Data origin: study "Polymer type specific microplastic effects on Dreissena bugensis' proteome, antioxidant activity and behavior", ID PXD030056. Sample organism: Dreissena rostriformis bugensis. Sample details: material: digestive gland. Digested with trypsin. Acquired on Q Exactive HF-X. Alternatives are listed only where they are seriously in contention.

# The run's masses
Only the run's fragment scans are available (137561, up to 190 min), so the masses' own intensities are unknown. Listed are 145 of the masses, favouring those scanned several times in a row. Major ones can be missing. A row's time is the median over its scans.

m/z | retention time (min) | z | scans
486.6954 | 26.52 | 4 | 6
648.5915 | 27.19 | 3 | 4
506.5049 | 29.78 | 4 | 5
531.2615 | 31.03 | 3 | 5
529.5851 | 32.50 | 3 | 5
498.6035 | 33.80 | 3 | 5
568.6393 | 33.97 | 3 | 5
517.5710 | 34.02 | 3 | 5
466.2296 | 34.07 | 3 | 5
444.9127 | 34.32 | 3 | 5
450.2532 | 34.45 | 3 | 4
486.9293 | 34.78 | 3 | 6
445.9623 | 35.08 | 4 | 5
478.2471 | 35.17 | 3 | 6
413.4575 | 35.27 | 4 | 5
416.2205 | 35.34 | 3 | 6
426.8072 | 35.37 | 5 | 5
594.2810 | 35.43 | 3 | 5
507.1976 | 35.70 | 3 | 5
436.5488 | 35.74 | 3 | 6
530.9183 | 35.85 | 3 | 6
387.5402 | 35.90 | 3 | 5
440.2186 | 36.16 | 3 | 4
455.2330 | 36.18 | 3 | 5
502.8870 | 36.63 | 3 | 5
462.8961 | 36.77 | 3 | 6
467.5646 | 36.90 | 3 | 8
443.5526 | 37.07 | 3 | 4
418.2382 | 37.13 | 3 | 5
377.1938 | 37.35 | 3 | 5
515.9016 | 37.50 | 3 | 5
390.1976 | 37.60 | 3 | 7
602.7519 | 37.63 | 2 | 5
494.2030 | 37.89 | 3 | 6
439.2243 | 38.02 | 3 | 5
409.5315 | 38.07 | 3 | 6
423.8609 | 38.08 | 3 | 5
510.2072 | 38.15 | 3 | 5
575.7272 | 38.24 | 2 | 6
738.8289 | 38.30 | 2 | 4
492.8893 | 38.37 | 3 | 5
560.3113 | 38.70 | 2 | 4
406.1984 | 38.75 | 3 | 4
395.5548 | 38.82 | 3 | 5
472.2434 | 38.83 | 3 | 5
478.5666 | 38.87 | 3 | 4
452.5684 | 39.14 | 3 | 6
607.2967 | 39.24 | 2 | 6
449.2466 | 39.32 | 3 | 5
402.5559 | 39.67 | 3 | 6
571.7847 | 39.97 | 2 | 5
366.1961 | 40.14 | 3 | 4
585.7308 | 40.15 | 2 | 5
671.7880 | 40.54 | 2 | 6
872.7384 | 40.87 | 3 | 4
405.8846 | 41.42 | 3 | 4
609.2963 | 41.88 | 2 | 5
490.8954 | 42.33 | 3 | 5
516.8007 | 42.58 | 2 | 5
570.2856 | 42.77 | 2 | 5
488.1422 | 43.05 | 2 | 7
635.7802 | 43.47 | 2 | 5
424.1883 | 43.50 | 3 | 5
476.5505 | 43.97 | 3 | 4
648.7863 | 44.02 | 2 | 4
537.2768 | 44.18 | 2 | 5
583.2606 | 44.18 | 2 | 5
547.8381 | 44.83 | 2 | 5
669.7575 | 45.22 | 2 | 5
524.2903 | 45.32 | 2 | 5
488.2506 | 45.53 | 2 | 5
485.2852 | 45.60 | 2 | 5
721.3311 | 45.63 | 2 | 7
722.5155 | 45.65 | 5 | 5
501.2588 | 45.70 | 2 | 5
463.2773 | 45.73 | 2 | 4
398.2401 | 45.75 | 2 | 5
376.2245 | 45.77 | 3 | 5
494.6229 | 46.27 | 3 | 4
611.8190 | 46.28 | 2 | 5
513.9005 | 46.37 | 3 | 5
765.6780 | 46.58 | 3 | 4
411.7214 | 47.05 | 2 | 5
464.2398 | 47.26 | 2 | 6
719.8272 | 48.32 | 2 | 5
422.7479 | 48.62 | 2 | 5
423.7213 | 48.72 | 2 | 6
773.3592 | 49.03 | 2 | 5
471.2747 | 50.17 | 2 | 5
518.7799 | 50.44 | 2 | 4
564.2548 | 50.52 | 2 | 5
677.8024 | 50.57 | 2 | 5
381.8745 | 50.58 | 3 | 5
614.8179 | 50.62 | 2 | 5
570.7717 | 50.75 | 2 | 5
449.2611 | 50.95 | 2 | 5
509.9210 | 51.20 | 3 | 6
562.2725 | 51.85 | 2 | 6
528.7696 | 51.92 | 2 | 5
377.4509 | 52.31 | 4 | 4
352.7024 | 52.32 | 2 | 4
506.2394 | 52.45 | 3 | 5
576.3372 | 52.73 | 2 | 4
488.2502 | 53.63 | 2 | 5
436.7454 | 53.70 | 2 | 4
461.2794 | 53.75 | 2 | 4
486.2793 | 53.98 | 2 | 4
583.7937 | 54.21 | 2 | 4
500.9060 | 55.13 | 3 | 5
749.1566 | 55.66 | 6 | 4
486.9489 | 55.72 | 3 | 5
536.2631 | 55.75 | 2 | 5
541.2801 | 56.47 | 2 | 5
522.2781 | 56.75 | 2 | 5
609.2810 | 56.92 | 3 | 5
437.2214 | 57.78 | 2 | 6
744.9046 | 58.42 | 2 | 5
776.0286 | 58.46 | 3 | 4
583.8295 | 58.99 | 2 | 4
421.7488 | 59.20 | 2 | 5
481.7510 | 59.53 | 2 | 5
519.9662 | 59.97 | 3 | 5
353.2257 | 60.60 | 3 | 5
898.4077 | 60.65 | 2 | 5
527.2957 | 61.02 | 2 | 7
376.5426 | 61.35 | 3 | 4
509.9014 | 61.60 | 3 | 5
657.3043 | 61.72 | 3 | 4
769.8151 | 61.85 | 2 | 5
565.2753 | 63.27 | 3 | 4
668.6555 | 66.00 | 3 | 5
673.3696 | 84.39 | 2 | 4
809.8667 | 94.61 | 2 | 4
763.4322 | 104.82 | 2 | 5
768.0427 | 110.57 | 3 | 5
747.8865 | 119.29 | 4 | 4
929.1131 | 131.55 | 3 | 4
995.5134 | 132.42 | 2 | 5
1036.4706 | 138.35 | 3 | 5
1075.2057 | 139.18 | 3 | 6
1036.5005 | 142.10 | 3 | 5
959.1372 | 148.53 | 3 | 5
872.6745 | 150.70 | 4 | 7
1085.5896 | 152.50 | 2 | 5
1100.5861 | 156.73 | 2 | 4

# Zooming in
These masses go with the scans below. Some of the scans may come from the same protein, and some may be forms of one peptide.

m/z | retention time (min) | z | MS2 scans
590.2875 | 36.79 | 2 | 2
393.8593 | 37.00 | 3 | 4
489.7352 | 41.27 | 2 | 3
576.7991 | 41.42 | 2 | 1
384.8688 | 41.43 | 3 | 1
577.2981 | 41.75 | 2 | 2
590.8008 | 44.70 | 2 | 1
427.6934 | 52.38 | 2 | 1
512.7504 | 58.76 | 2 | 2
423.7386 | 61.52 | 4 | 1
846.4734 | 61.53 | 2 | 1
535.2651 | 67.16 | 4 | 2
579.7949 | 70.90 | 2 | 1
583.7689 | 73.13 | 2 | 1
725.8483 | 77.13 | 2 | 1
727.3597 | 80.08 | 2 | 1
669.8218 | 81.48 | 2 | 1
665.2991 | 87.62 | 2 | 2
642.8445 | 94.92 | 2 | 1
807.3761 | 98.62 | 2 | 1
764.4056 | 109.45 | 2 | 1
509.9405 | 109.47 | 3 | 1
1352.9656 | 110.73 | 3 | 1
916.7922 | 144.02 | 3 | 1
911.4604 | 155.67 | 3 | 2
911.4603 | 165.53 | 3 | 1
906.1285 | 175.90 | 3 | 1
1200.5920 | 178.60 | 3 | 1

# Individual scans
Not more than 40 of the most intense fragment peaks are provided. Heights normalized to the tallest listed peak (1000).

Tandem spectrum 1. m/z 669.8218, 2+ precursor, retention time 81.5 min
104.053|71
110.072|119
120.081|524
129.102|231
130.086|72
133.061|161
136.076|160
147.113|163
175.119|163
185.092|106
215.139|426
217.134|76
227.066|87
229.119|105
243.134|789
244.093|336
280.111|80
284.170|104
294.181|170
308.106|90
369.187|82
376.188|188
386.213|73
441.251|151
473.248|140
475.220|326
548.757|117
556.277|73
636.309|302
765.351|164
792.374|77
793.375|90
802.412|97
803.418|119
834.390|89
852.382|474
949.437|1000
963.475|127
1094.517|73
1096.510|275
Marked peaks: 175.119 y1 | 386.213 y3 | 473.248 y4 | 636.309 y5 | 765.351 y6 | 852.382 y7 | 949.437 y8 | 475.220 y8²⁺ | 1096.510 y9 | 548.757 y9²⁺ | 243.134 b2 | 369.187 y3-NH3 | 556.277 b5-H2O | 215.139 a2 | 185.092 int. PS | 120.081 imm. F | 136.076 imm. Y
Likeliest peptide: IEFPSEYSPNR 0.99
Source protein: Signal peptidase complex subunit 3 (DPMN_116223, A0A9D4KNK7, Dreissena polymorpha)

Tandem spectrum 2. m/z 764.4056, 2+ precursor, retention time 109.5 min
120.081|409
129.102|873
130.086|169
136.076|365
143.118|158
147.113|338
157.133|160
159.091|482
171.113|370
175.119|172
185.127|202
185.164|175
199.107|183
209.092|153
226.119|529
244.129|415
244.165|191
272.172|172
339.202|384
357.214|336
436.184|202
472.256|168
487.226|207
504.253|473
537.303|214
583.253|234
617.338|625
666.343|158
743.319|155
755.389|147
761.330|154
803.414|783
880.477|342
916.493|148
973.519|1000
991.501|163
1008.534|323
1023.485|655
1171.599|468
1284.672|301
Marked peaks: 147.113 y1 | 537.303 y5 | 666.343 y6 | 880.477 y8 | 1008.534 y9 | 1171.599 y10 | 1284.672 y11 | 244.129 b2 | 357.214 b3 | 991.501 b8 | 129.102 y1-H2O | 130.086 y1-NH3 | 226.119 b2-H2O | 339.202 b3-H2O | 120.081 imm. F | 136.076 imm. Y
Likeliest peptide: DKLYQTLESFGVK 0.99
Source protein: Apolipoprotein D (DPMN_126220, A0A9D4GZ46, Dreissena polymorpha)

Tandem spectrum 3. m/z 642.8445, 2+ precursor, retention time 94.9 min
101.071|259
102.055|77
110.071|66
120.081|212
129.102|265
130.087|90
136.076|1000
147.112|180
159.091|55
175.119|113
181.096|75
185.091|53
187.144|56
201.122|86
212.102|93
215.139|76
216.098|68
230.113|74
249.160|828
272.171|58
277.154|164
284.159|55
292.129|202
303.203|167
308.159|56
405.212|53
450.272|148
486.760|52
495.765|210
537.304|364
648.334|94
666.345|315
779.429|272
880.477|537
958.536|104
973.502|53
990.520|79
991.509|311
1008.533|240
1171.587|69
Relative to scan 2, this peptide measures about 243.12 Da lighter. Recurring here: that scan's y1, y5, y6, y8, y9 and y10.
Marked peaks: 147.112 y1 | 303.203 y3 | 450.272 y4 | 537.304 y5 | 666.345 y6 | 779.429 y7 | 880.477 y8 | 1008.533 y9 | 1171.587 y10 | 277.154 b2 | 405.212 b3 | 129.102 y1-H2O | 130.087 y1-NH3 | 648.334 y6-H2O | 990.520 y9-H2O | 991.509 y9-NH3 | 495.765 y9-H2O²⁺ | 249.160 a2 | 187.144 int. TL-CO | 212.102 int. QT-H2O | 215.139 int. TL | 230.113 int. QT | 292.129 int. YQ | 101.071 imm. Q | 102.055 imm. E | 120.081 imm. F | 136.076 imm. Y
Likeliest peptide: LYQTLESFGVK 0.99
Source protein: Apolipoprotein D (DPMN_126220, A0A9D4GZ46, Dreissena polymorpha)

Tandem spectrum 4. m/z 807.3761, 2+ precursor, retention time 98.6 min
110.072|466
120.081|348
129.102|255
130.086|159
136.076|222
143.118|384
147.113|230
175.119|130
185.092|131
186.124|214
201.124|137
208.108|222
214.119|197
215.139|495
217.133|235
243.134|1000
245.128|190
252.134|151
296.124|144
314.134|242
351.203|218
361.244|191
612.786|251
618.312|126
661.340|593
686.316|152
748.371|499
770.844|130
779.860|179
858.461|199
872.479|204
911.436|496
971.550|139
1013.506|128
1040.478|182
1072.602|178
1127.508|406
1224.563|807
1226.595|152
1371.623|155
Against scan 1, the neutral mass is about 275.11 Da heavier. The peaks in common include scan 1's b2. Shifted by that mass: that scan's y4 to 748.371 (y6 here), y5 to 911.436 (y7 here), y6 to 1040.478 (y8 here), y7 to 1127.508 (y9 here), y8 to 1224.563 (y10 here).
Marked peaks: 661.340 y5 | 748.371 y6 | 911.436 y7 | 1040.478 y8 | 1127.508 y9 | 1224.563 y10 | 612.786 y10²⁺ | 1371.623 y11 | 686.316 y11²⁺ | 243.134 b2 | 215.139 a2 | 185.092 int. PS | 217.133 int. FP-CO | 245.128 int. FP | 296.124 int. PSE-H2O | 314.134 int. PSE | 120.081 imm. F | 136.076 imm. Y
Likeliest peptide: IEFPSEYSPNRFQ 0.90
Source protein: Signal peptidase complex subunit 3 (DPMN_116223, A0A9D4KNK7, Dreissena polymorpha)

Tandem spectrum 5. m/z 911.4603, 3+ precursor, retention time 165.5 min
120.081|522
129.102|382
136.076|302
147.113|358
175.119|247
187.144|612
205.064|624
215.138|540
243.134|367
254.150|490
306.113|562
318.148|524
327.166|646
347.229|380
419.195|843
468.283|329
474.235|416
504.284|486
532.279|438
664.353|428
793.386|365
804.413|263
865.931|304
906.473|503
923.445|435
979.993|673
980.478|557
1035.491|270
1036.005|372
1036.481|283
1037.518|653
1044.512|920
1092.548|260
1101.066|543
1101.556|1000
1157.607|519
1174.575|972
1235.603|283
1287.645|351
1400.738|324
Marked peaks: 147.113 y1 | 347.229 y3 | 664.353 y6 | 793.386 y7 | 906.473 y8 | 1037.518 y9 | 1174.575 y10 | 1287.645 y11 | 1400.738 y12 | 865.931 y15²⁺ | 923.445 y16²⁺ | 979.993 y17²⁺ | 1044.512 y18²⁺ | 1101.066 y19²⁺ | 1157.607 y20²⁺ | 215.138 b2 | 419.195 b4 | 532.279 b5 | 129.102 y1-H2O | 1035.491 y18-H2O²⁺ | 1036.005 y18-NH3²⁺ | 1092.548 y19-NH3²⁺ | 254.150 b3-H2O | 468.283 b5-CH4SO | 187.144 a2 | 504.284 a5 | 205.064 int. GM[+15.9949] | 243.134 int. LE | 306.113 int. TGM[+15.9949] | 318.148 int. GM[+15.9949]L
Likeliest peptide: ITGM[+15.9949]LLEIDNSELLHMLESTESLK 0.99
Source protein: PABC domain-containing protein (DPMN_187705, A0A9D4DR43, Dreissena polymorpha)

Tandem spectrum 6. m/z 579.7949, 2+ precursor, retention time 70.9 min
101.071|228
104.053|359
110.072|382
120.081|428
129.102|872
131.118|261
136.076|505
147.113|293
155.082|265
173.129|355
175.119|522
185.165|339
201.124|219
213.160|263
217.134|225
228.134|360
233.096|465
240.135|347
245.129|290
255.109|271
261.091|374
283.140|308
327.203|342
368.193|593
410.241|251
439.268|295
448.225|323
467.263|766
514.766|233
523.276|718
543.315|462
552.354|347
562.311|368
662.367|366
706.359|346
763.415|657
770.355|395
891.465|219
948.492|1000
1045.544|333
Marked peaks: 147.113 y1 | 543.315 y5 | 770.355 b7 | 129.102 y1-H2O
Likeliest peptide: LC[+57.0215]NDLPGELK 0.85
Source protein: Saposin B-type domain-containing protein (DPMN_024830, A0A9D4LN71, Dreissena polymorpha)

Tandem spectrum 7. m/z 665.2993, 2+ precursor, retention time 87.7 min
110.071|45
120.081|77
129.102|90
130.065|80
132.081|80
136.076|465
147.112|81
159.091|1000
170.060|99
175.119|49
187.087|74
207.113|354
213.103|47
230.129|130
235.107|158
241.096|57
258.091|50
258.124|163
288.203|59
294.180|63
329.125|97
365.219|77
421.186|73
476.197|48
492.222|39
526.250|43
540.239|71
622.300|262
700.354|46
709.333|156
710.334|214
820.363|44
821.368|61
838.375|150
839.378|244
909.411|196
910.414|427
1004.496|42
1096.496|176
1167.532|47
Marked peaks: 147.112 y1 | 294.180 y2 | 365.219 y3 | 622.300 y5 | 709.333 y6 | 838.375 y7 | 909.411 y8 | 235.107 b2 | 421.186 b3 | 492.222 b4 | 129.102 y1-H2O | 820.363 y7-H2O | 207.113 a2 | 230.129 int. AW-CO | 258.091 int. PC[+57.0215] | 258.124 int. AW | 329.125 int. PC[+57.0215]A | 476.197 int. PC[+57.0215]AF | 120.081 imm. F | 136.076 imm. Y | 159.091 imm. W
Likeliest peptide: YAWAESPC[+57.0215]AFK 0.99
Source protein: Uncharacterized protein (DPMN_013027, A0A9D4N3J3, Dreissena polymorpha)

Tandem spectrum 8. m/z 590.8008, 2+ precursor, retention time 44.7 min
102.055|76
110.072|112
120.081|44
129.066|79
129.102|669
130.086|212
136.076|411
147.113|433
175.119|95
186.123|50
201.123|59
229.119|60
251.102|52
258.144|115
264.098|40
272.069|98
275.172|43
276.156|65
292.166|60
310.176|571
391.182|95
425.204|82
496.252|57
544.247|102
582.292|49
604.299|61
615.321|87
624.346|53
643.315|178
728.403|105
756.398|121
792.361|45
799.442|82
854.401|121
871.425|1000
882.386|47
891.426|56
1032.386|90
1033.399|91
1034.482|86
Marked peaks: 147.113 y1 | 310.176 y2 | 425.204 y3 | 544.247 b5 | 643.315 b6 | 756.398 b7 | 871.425 b8 | 1034.482 b9 | 129.102 y1-H2O | 130.086 y1-NH3 | 292.166 y2-H2O | 854.401 b8-NH3 | 615.321 a6 | 728.403 a7 | 582.292 parent-NH3²⁺ | 201.123 int. LD-CO | 229.119 int. LD | 102.055 imm. E | 136.076 imm. Y
Likeliest peptide: RGENSVLDYK 0.99
Source protein: Signal peptidase complex subunit 3 (DPMN_116223, A0A9D4KNK7, Dreissena polymorpha)

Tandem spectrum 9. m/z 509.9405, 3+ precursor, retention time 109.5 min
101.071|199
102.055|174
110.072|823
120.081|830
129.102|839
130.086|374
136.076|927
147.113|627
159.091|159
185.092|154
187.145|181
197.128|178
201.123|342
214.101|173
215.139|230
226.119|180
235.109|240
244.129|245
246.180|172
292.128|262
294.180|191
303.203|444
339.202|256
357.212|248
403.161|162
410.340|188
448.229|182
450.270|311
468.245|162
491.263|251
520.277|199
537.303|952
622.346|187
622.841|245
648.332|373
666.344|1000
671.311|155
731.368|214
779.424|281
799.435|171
The same neutral mass as scan 2, in a different charge state and at about the same time. Recurring here: scan 2's b2, b3, y1, y5 and y6.
Marked peaks: 147.113 y1 | 246.180 y2 | 303.203 y3 | 450.270 y4 | 537.303 y5 | 666.344 y6 | 779.424 y7 | 244.129 b2 | 357.212 b3 | 520.277 b4 | 648.332 b5 | 129.102 y1-H2O | 130.086 y1-NH3 | 226.119 b2-H2O | 339.202 b3-H2O | 731.368 b6-H2O | 187.145 int. TL-CO | 197.128 int. TL-H2O | 215.139 int. TL | 235.109 int. SF | 292.128 int. YQ | 101.071 imm. Q | 102.055 imm. E | 120.081 imm. F | 136.076 imm. Y
Likeliest peptide: DKLYQTLESFGVK 0.99
Source protein: Apolipoprotein D (DPMN_126220, A0A9D4GZ46, Dreissena polymorpha)

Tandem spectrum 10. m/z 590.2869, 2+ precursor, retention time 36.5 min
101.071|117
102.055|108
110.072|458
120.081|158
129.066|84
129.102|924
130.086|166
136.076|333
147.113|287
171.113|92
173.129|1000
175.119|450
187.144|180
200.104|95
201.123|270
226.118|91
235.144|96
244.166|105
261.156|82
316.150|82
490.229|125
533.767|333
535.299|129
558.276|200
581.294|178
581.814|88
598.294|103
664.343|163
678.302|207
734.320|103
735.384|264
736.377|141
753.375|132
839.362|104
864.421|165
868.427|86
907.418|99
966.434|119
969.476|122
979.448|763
Marked peaks: 175.119 y1 | 535.299 y4 | 664.343 y5 | 735.384 y6 | 864.421 y7 | 979.448 y8 | 490.229 y8²⁺ | 201.123 b2 | 316.150 b3 | 173.129 a2 | 102.055 imm. E
Likeliest peptide: SIDEAEMTKR 0.99
Source protein: VWFA domain-containing protein (DPMN_102239, A0A9D4RAP8, Dreissena polymorpha)

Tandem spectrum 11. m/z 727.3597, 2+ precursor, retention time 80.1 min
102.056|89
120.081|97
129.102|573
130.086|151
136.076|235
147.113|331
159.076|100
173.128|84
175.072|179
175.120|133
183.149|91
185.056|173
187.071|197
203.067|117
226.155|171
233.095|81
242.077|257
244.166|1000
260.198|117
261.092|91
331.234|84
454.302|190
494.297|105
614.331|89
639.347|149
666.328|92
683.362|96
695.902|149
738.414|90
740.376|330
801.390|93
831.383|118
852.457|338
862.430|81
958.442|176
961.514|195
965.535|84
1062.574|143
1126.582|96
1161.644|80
Marked peaks: 175.120 y1 | 639.347 y5 | 738.414 y6 | 852.457 y7 | 965.535 y8 | 261.092 b2 | 1062.574 y9-NH3 | 233.095 a2 | 102.056 imm. E | 136.076 imm. Y
Likeliest peptide: MENNINVYSTIR 0.99
Source protein: Uncharacterized protein (DPMN_050092, A0A9D4CGJ4, Dreissena polymorpha)
Probably co-isolated: KTVTAM[+15.9949]DVVYALK/2 at m/z 727.90, with 147.113 y1 | 260.198 y2 | 331.234 y3 | 494.297 y4 | 862.430 b8 | 1126.582 y10

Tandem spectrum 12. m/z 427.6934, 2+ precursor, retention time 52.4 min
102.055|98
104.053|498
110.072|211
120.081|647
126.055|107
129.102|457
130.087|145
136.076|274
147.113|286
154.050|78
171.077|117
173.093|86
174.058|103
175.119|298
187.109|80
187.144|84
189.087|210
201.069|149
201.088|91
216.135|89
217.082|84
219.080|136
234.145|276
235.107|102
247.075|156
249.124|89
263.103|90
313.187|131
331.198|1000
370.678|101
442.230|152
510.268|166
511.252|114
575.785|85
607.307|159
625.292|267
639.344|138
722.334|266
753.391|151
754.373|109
Marked peaks: 147.113 y1 | 234.145 y2 | 331.198 y3 | 607.307 y5 | 722.334 y6 | 247.075 b2 | 129.102 y1-H2O | 130.087 y1-NH3 | 216.135 y2-H2O | 313.187 y3-H2O | 442.230 y4-H2O | 219.080 a2 | 235.107 int. DF-CO | 263.103 int. DF | 102.055 imm. E | 104.053 imm. M | 120.081 imm. F
Likeliest peptide: MDFEPSK selected as M+1 0.99
Source protein: Apolipoprotein D (DPMN_126220, A0A9D4GZ46, Dreissena polymorpha)

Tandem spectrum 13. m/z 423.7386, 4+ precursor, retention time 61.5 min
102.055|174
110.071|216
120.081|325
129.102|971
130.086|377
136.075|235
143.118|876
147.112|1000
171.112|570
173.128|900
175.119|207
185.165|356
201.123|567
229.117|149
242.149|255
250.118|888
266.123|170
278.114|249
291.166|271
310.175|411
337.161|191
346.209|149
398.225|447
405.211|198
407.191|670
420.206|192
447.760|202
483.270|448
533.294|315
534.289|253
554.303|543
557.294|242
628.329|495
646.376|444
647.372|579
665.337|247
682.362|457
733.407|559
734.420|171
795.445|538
Marked peaks: 147.112 y1 | 346.209 y3 | 483.270 y4 | 554.303 y5 | 682.362 y6 | 795.445 y7 | 398.225 y7²⁺ | 447.760 y8²⁺ | 557.294 b5 | 628.329 b6 | 129.102 y1-H2O | 130.086 y1-NH3 | 201.123 y2-NH3 | 665.337 y6-NH3 | 242.149 int. AVA | 337.161 int. QAH | 102.055 imm. E | 110.071 imm. H
Likeliest peptide: AKVEEAVAVLQAHQAK 0.90
Source protein: PABC domain-containing protein (DPMN_187705, A0A9D4DR43, Dreissena polymorpha)

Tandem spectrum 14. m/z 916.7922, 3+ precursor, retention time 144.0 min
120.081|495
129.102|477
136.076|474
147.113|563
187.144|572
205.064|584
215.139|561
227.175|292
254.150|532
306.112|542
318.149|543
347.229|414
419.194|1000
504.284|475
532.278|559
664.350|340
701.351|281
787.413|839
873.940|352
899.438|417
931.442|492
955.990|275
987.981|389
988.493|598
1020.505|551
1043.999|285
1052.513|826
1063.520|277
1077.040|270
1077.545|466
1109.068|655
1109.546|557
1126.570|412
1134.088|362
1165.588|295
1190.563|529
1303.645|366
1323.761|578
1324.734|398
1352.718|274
Compared with scan 5, the neutral mass is about 16.00 Da heavier. Recurring here: scan 5's b2, b4, b5, y1, y3 and y6. Moved by the same mass, divided by the ion's charge: scan 5's y10 to 1190.563, y11 to 1303.645, y15²⁺ to 873.940, y16²⁺ to 931.442, y17²⁺ to 987.981.
Marked peaks: 147.113 y1 | 347.229 y3 | 664.350 y6 | 1190.563 y10 | 1303.645 y11 | 873.940 y15²⁺ | 931.442 y16²⁺ | 987.981 y17²⁺ | 1052.513 y18²⁺ | 1109.068 y19²⁺ | 1165.588 y20²⁺ | 215.139 b2 | 419.194 b4 | 532.278 b5 | 129.102 y1-H2O | 1126.570 y10-CH4SO | 899.438 y16-CH4SO²⁺ | 955.990 y17-CH4SO²⁺ | 1020.505 y18-CH4SO²⁺ | 1043.999 y18-NH3²⁺ | 254.150 b3-H2O | 1077.545 b19-H2O²⁺ | 187.144 a2 | 504.284 a5 | 205.064 int. GM[+15.9949] | 227.175 int. LL | 306.112 int. TGM[+15.9949] | 318.149 int. GM[+15.9949]L
Likeliest peptide: ITGM[+15.9949]LLEIDNSELLHM[+15.9949]LESTESLK 0.99
Source protein: PABC domain-containing protein (DPMN_187705, A0A9D4DR43, Dreissena polymorpha)

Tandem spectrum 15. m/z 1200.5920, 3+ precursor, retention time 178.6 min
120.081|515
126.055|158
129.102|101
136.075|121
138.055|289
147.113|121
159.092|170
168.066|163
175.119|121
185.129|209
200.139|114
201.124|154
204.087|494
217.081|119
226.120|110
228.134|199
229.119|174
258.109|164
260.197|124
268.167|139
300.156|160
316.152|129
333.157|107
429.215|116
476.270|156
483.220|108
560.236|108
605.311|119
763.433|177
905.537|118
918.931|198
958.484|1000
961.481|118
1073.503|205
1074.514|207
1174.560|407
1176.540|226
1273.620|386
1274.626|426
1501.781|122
Marked peaks: no ion series assigned
Likeliest peptide: none found

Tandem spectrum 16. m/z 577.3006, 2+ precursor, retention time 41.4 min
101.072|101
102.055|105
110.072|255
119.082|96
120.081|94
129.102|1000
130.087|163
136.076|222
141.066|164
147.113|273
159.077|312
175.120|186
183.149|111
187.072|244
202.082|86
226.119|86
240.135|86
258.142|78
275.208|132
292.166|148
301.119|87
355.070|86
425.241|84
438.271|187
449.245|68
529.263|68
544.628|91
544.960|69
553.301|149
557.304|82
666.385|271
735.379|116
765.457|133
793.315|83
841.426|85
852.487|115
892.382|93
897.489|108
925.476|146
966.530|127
Marked peaks: 147.113 y1 | 275.208 y2 | 438.271 y3 | 553.301 y4 | 666.385 y5 | 765.457 y6 | 852.487 y7 | 966.530 y8 | 187.072 b2 | 301.119 b3 | 129.102 y1-H2O | 130.087 y1-NH3 | 159.077 a2 | 102.055 imm. E | 136.076 imm. Y
Likeliest peptide: GENSVLDYKK selected as M+1 0.99
Source protein: Signal peptidase complex subunit 3 (DPMN_116223, A0A9D4KNK7, Dreissena polymorpha)

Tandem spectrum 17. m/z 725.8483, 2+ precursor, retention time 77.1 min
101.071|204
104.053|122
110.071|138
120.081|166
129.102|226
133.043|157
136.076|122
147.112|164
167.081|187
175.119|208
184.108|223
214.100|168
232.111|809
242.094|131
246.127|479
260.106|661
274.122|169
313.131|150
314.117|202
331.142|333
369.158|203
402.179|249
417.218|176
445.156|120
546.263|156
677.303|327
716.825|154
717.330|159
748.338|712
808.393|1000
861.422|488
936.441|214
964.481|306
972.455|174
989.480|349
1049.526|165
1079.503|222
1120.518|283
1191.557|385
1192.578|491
Marked peaks: 147.112 y1 | 936.441 y8 | 1049.526 y9 | 274.122 b2 | 402.179 b3 | 129.102 y1-H2O | 133.043 a1 | 246.127 a2 | 101.071 imm. Q | 104.053 imm. M
Likeliest peptide: C[+57.0215]LQLMQENSSLK 0.90
Source protein: Speriolin C-terminal domain-containing protein (DPMN_176869, A0A9D4E7P9, Dreissena polymorpha)

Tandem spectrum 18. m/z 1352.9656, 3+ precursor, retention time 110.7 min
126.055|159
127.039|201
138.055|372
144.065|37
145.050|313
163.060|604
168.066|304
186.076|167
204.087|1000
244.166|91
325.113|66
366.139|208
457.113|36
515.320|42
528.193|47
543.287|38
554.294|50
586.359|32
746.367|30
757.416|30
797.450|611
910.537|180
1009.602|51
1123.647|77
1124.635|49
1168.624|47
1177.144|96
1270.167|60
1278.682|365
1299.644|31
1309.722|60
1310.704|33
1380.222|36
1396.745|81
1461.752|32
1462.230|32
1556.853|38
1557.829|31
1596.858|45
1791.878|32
Marked peaks: 244.166 y2 | 515.320 y5 | 586.359 y6 | 797.450 y8 | 910.537 y9 | 1009.602 y10 | 1123.647 y11 | 1309.722 y12 | 1396.745 y13 | 1596.858 y15 | 543.287 b5 | 757.416 b7 | 1556.853 b14 | 1124.635 y21-H2O²⁺ | 138.055 HexNAc fragment oxonium | 144.065 HexNAc fragment oxonium | 168.066 HexNAc-2H2O oxonium | 186.076 HexNAc-H2O oxonium | 204.087 HexNAc oxonium | 366.139 HexHexNAc oxonium | 528.193 Hex2HexNAc oxonium | 1177.144 Y0²⁺ | 1278.682 Y1²⁺ | 1380.222 Y2²⁺ | 554.294 int. PNAGTL
Likeliest peptide: SNKN[+1702.5813]VTLSLSWNVIPNAGTLPK selected as M+1 0.90
Source protein: Signal peptidase complex subunit 3 (DPMN_116223, A0A9D4KNK7, Dreissena polymorpha)

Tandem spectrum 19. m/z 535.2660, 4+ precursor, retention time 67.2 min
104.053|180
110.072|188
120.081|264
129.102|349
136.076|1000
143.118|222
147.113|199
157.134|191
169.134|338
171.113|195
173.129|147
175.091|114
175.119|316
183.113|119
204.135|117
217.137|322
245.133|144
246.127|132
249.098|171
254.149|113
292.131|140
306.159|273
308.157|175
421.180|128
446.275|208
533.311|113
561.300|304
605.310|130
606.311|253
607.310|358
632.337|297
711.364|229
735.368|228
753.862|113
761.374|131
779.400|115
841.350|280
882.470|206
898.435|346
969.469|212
Marked peaks: no ion series assigned
Likeliest peptide: no reliable match

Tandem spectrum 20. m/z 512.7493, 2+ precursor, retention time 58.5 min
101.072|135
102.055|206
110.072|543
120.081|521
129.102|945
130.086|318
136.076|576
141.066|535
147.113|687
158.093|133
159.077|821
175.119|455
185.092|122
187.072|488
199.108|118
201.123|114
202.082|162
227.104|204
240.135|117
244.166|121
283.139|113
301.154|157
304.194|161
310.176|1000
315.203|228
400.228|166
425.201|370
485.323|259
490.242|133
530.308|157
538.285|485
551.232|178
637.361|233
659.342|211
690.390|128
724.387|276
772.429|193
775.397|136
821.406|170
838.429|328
Against scan 8, this peptide measures about 156.10 Da lighter. The peaks in common include scan 8's y1, y2 and y3.
Marked peaks: 147.113 y1 | 310.176 y2 | 425.201 y3 | 538.285 y4 | 637.361 y5 | 724.387 y6 | 838.429 y7 | 187.072 b2 | 129.102 y1-H2O | 130.086 y1-NH3 | 821.406 y7-NH3 | 159.077 a2 | 202.082 int. NS | 102.055 imm. E | 136.076 imm. Y
Likeliest peptide: GENSVLDYK 0.99
Source protein: Signal peptidase complex subunit 3 (DPMN_116223, A0A9D4KNK7, Dreissena polymorpha)

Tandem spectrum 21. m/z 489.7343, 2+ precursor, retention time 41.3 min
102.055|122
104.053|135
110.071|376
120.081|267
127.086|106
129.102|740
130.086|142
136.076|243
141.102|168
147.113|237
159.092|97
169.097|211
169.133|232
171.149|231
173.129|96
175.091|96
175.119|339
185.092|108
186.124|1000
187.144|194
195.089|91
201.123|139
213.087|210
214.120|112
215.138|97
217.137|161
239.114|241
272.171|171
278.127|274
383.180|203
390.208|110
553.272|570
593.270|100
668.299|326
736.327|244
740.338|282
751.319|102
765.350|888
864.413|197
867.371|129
Marked peaks: 175.119 y1 | 390.208 y4 | 553.272 y5 | 668.299 y6 | 765.350 y7 | 383.180 y7²⁺ | 864.413 y8 | 214.120 b2 | 186.124 a2 | 185.092 int. PD-CO | 213.087 int. PD | 136.076 imm. Y
Likeliest peptide: NVPDYSAGR 0.99
Source protein: Signal peptidase complex subunit 3 (DPMN_116223, A0A9D4KNK7, Dreissena polymorpha)

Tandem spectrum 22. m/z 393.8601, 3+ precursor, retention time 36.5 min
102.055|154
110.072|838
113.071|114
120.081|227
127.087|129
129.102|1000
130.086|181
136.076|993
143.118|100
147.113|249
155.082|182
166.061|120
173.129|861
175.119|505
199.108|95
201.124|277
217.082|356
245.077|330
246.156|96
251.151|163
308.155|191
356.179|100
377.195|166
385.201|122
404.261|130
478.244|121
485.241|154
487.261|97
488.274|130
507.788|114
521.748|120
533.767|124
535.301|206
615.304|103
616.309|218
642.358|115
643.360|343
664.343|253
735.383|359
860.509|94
The same neutral mass as scan 10, in a different charge state and at about the same time. Recurring here: that scan's b2, y1, y4, y5 and y6.
Marked peaks: 175.119 y1 | 404.261 y3 | 535.301 y4 | 664.343 y5 | 735.383 y6 | 201.124 b2 | 173.129 a2 | 102.055 imm. E
Likeliest peptide: SIDEAEMTKR 0.99
Source protein: VWFA domain-containing protein (DPMN_102239, A0A9D4RAP8, Dreissena polymorpha)

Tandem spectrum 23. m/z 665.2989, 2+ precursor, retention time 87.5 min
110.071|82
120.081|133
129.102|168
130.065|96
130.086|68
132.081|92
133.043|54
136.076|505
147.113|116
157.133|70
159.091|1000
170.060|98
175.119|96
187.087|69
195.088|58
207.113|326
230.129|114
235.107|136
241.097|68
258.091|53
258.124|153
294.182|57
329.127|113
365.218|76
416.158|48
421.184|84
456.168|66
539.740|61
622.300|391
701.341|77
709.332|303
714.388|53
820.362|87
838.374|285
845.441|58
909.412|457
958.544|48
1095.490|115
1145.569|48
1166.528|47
The same precursor as scan 7 and at about the same time. The peaks in common include that scan's b3, y1, y2, y3, y5, y6, y7 and y8.
Marked peaks: 147.113 y1 | 294.182 y2 | 365.218 y3 | 622.300 y5 | 709.332 y6 | 838.374 y7 | 909.412 y8 | 1095.490 y9 | 1166.528 y10 | 235.107 b2 | 421.184 b3 | 129.102 y1-H2O | 130.086 y1-NH3 | 820.362 y7-H2O | 539.740 y9-NH3²⁺ | 207.113 a2 | 230.129 int. AW-CO | 258.091 int. PC[+57.0215] | 258.124 int. AW | 329.127 int. PC[+57.0215]A | 416.158 int. SPC[+57.0215]A | 120.081 imm. F | 133.043 imm. C(cam) | 136.076 imm. Y | 159.091 imm. W
Likeliest peptide: YAWAESPC[+57.0215]AFK 0.99
Source protein: Uncharacterized protein (DPMN_013027, A0A9D4N3J3, Dreissena polymorpha)

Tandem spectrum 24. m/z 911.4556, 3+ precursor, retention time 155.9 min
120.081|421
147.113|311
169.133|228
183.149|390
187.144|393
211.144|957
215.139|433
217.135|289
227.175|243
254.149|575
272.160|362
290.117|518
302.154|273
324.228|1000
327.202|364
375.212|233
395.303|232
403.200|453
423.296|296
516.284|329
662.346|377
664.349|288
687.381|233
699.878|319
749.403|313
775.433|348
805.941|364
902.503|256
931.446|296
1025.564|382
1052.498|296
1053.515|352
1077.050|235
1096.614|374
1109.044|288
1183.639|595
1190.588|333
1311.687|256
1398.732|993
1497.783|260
The same precursor as scan 5, but 10 min earlier. A modification may sit on another residue here, which would move the fragments between the two sites. Recurring here: that scan's b2, y1 and y6.
Marked peaks: 147.113 y1 | 664.349 y6 | 1053.515 y9 | 931.446 y16²⁺ | 1052.498 y18²⁺ | 1109.044 y19²⁺ | 215.139 b2 | 272.160 b3 | 403.200 b4 | 516.284 b5 | 1398.732 y12-H2O | 1077.050 y19-CH4SO²⁺ | 254.149 b3-H2O | 187.144 a2 | 290.117 int. TGM | 302.154 int. GML
Likeliest peptide: ITGMLLEIDNSELLHM[+15.9949]LESTESLK 0.90
Source protein: PABC domain-containing protein (DPMN_187705, A0A9D4DR43, Dreissena polymorpha)

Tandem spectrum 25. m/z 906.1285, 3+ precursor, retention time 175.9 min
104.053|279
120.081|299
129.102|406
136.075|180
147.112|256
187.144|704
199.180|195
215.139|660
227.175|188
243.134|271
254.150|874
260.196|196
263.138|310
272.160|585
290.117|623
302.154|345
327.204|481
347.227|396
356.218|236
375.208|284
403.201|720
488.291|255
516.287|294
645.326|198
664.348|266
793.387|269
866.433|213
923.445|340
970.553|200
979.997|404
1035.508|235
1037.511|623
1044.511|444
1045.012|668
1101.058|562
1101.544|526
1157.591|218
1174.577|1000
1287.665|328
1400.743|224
Relative to scan 24, the neutral mass is about 15.98 Da lighter. Recurring here: scan 24's b2, b3, b4, b5, y1 and y6. Shifted by that mass, divided by the ion's charge: scan 24's y9 to 1037.511, y16²⁺ to 923.445, y18²⁺ to 1044.511, y19²⁺ to 1101.058.
Marked peaks: 147.112 y1 | 260.196 y2 | 347.227 y3 | 664.348 y6 | 793.387 y7 | 1037.511 y9 | 1174.577 y10 | 1287.665 y11 | 1400.743 y12 | 923.445 y16²⁺ | 979.997 y17²⁺ | 1044.511 y18²⁺ | 1101.058 y19²⁺ | 1157.591 y20²⁺ | 215.139 b2 | 272.160 b3 | 403.201 b4 | 516.287 b5 | 129.102 y1-H2O | 1035.508 y18-H2O²⁺ | 254.150 b3-H2O | 187.144 a2 | 375.208 a4 | 488.291 a5 | 199.180 int. LL-CO | 227.175 int. LL | 243.134 int. LE | 290.117 int. TGM | 302.154 int. GML | 356.218 int. LLE | 104.053 imm. M | 1045.012 y18²⁺ 13C
Likeliest peptide: ITGMLLEIDNSELLHMLESTESLK 0.99
Source protein: PABC domain-containing protein (DPMN_187705, A0A9D4DR43, Dreissena polymorpha)

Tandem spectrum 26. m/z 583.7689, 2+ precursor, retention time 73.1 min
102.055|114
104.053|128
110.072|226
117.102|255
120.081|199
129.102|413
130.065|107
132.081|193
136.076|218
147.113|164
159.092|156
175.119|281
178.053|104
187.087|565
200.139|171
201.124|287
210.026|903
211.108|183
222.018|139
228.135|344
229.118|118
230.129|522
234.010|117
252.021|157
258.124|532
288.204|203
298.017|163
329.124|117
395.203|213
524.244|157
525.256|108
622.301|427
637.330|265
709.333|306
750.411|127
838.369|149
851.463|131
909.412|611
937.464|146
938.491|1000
Compared with scan 23, this peptide measures about 163.06 Da lighter. Recurring here: that scan's y1, y5, y6, y7 and y8. Shifted by that mass: that scan's b3 to 258.124 (b2 here).
Marked peaks: 147.113 y1 | 525.256 y4 | 622.301 y5 | 709.333 y6 | 838.369 y7 | 909.412 y8 | 258.124 b2 | 129.102 y1-H2O | 230.129 a2 | 102.055 imm. E | 120.081 imm. F | 159.092 imm. W
Likeliest peptide: AWAESPC[+57.0215]AFK 0.99
Source protein: Uncharacterized protein (DPMN_013027, A0A9D4N3J3, Dreissena polymorpha)

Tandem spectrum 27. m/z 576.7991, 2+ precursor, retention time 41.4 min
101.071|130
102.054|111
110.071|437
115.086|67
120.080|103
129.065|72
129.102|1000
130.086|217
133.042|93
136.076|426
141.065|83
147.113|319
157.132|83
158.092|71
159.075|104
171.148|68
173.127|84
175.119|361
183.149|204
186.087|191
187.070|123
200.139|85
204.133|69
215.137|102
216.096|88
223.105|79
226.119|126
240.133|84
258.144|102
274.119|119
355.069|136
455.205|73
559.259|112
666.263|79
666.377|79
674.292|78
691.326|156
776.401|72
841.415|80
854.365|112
Relative to scan 20, this peptide measures about 128.10 Da heavier. Recurring here: scan 20's b2 and y1. Moved by the same mass: scan 20's y4 to 666.377 (y5 here).
Marked peaks: 147.113 y1 | 666.377 y5 | 187.070 b2 | 129.102 y1-H2O | 130.086 y1-NH3 | 159.075 a2 | 102.054 imm. E | 136.076 imm. Y
Likeliest peptide: GENSVLDYKK 0.90
Source protein: Signal peptidase complex subunit 3 (DPMN_116223, A0A9D4KNK7, Dreissena polymorpha)

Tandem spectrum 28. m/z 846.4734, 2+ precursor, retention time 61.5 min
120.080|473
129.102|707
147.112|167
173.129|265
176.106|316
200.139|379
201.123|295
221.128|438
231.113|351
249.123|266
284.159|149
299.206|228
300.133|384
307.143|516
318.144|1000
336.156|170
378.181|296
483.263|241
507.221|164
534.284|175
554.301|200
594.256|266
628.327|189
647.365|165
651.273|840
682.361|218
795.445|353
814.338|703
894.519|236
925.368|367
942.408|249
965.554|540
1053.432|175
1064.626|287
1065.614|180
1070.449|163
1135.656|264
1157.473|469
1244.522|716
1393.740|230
The same neutral mass as scan 13, at another charge and at about the same time. Shared peaks include that scan's b6, y1, y4, y5, y6 and y7.
Marked peaks: 147.112 y1 | 483.263 y4 | 554.301 y5 | 682.361 y6 | 795.445 y7 | 894.519 y8 | 965.554 y9 | 1064.626 y10 | 1135.656 y11 | 1393.740 y13 | 200.139 b2 | 299.206 b3 | 628.327 b6 | 129.102 y1-H2O | 201.123 y2-NH3
Likeliest peptide: AKVEEAVAVLQAHQAK 0.99
Source protein: PABC domain-containing protein (DPMN_187705, A0A9D4DR43, Dreissena polymorpha)

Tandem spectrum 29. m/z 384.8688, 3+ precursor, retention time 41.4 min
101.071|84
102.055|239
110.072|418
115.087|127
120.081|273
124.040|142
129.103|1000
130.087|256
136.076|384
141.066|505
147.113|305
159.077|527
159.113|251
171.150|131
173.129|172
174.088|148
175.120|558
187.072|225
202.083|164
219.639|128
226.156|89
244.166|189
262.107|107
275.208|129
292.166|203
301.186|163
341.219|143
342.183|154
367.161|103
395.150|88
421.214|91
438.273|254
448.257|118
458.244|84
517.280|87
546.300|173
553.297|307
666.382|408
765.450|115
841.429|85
The same neutral mass as scan 27, in a different charge state and at about the same time. Recurring here: that scan's b2, y1 and y5.
Marked peaks: 147.113 y1 | 275.208 y2 | 438.273 y3 | 219.639 y3²⁺ | 553.297 y4 | 666.382 y5 | 765.450 y6 | 187.072 b2 | 129.103 y1-H2O | 130.087 y1-NH3 | 159.077 a2 | 102.055 imm. E | 136.076 imm. Y
Likeliest peptide: GENSVLDYKK 0.99
Source protein: Signal peptidase complex subunit 3 (DPMN_116223, A0A9D4KNK7, Dreissena polymorpha)

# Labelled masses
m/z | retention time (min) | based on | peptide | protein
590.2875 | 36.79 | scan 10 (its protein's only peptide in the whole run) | SIDEAEMTKR | VWFA domain-containing protein (A0A9D4RAP8) (rests on one peptide)
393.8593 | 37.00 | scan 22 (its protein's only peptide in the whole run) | SIDEAEMTKR | VWFA domain-containing protein (A0A9D4RAP8) (rests on one peptide)
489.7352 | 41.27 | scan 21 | NVPDYSAGR | Signal peptidase complex subunit 3 (A0A9D4KNK7)
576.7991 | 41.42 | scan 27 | GENSVLDYKK | Signal peptidase complex subunit 3 (A0A9D4KNK7)
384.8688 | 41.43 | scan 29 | GENSVLDYKK | Signal peptidase complex subunit 3 (A0A9D4KNK7)
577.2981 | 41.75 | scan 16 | GENSVLDYKK selected as M+1 | Signal peptidase complex subunit 3 (A0A9D4KNK7)
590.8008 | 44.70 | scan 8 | RGENSVLDYK | Signal peptidase complex subunit 3 (A0A9D4KNK7)
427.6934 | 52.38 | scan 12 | MDFEPSK selected as M+1 | Apolipoprotein D (A0A9D4GZ46)
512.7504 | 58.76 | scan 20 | GENSVLDYK | Signal peptidase complex subunit 3 (A0A9D4KNK7)
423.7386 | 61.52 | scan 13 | AKVEEAVAVLQAHQAK | PABC domain-containing protein (A0A9D4DR43)
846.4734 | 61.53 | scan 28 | AKVEEAVAVLQAHQAK | PABC domain-containing protein (A0A9D4DR43)
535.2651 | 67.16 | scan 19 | unknown | -
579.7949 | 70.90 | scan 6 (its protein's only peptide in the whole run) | LC[+57.0215]NDLPGELK | Saposin B-type domain-containing protein (A0A9D4LN71) (rests on one peptide)
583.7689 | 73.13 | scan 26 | AWAESPC[+57.0215]AFK | Uncharacterized protein (A0A9D4N3J3)
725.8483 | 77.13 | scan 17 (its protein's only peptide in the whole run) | C[+57.0215]LQLMQENSSLK | Speriolin C-terminal domain-containing protein (A0A9D4E7P9) (rests on one peptide)
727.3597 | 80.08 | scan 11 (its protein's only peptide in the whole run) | MENNINVYSTIR | Uncharacterized protein (A0A9D4CGJ4) (rests on one peptide)
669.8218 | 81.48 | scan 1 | IEFPSEYSPNR | Signal peptidase complex subunit 3 (A0A9D4KNK7)
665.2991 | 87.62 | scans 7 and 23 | YAWAESPC[+57.0215]AFK | Uncharacterized protein (A0A9D4N3J3)
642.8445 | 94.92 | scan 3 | LYQTLESFGVK | Apolipoprotein D (A0A9D4GZ46)
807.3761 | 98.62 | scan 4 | IEFPSEYSPNRFQ | Signal peptidase complex subunit 3 (A0A9D4KNK7)
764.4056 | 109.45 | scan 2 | DKLYQTLESFGVK | Apolipoprotein D (A0A9D4GZ46)
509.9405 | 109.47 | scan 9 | DKLYQTLESFGVK | Apolipoprotein D (A0A9D4GZ46)
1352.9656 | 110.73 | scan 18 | SNKN[+1702.5813]VTLSLSWNVIPNAGTLPK selected as M+1 | Signal peptidase complex subunit 3 (A0A9D4KNK7)
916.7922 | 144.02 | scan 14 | ITGM[+15.9949]LLEIDNSELLHM[+15.9949]LESTESLK | PABC domain-containing protein (A0A9D4DR43)
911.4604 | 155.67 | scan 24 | ITGMLLEIDNSELLHM[+15.9949]LESTESLK | PABC domain-containing protein (A0A9D4DR43)
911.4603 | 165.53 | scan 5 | ITGM[+15.9949]LLEIDNSELLHMLESTESLK | PABC domain-containing protein (A0A9D4DR43)
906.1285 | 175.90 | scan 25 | ITGMLLEIDNSELLHMLESTESLK | PABC domain-containing protein (A0A9D4DR43)
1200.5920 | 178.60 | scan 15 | unknown | -

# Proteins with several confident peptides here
- Scans 1, 4, 8, 16, 18, 20, 21, 27 and 29: 7 peptides of Signal peptidase complex subunit 3 (DPMN_116223, A0A9D4KNK7, Dreissena polymorpha). These scans cover residues 50-58, 126-136, 152-173 and 182-194 of its 194 residues.
- Scans 2, 3, 9 and 12: 3 peptides of Apolipoprotein D (DPMN_126220, A0A9D4GZ46, Dreissena polymorpha). These scans cover residues 31-37 and 158-170 of its 183 residues.
- Scans 5, 13, 14, 24, 25 and 28: 2 peptides of PABC domain-containing protein (DPMN_187705, A0A9D4DR43, Dreissena polymorpha). These scans cover residues 81-120 of its 136 residues.
- Scans 7, 23 and 26: 2 peptides of Uncharacterized protein (DPMN_013027, A0A9D4N3J3, Dreissena polymorpha). These scans cover residues 39-49 of its 76 residues.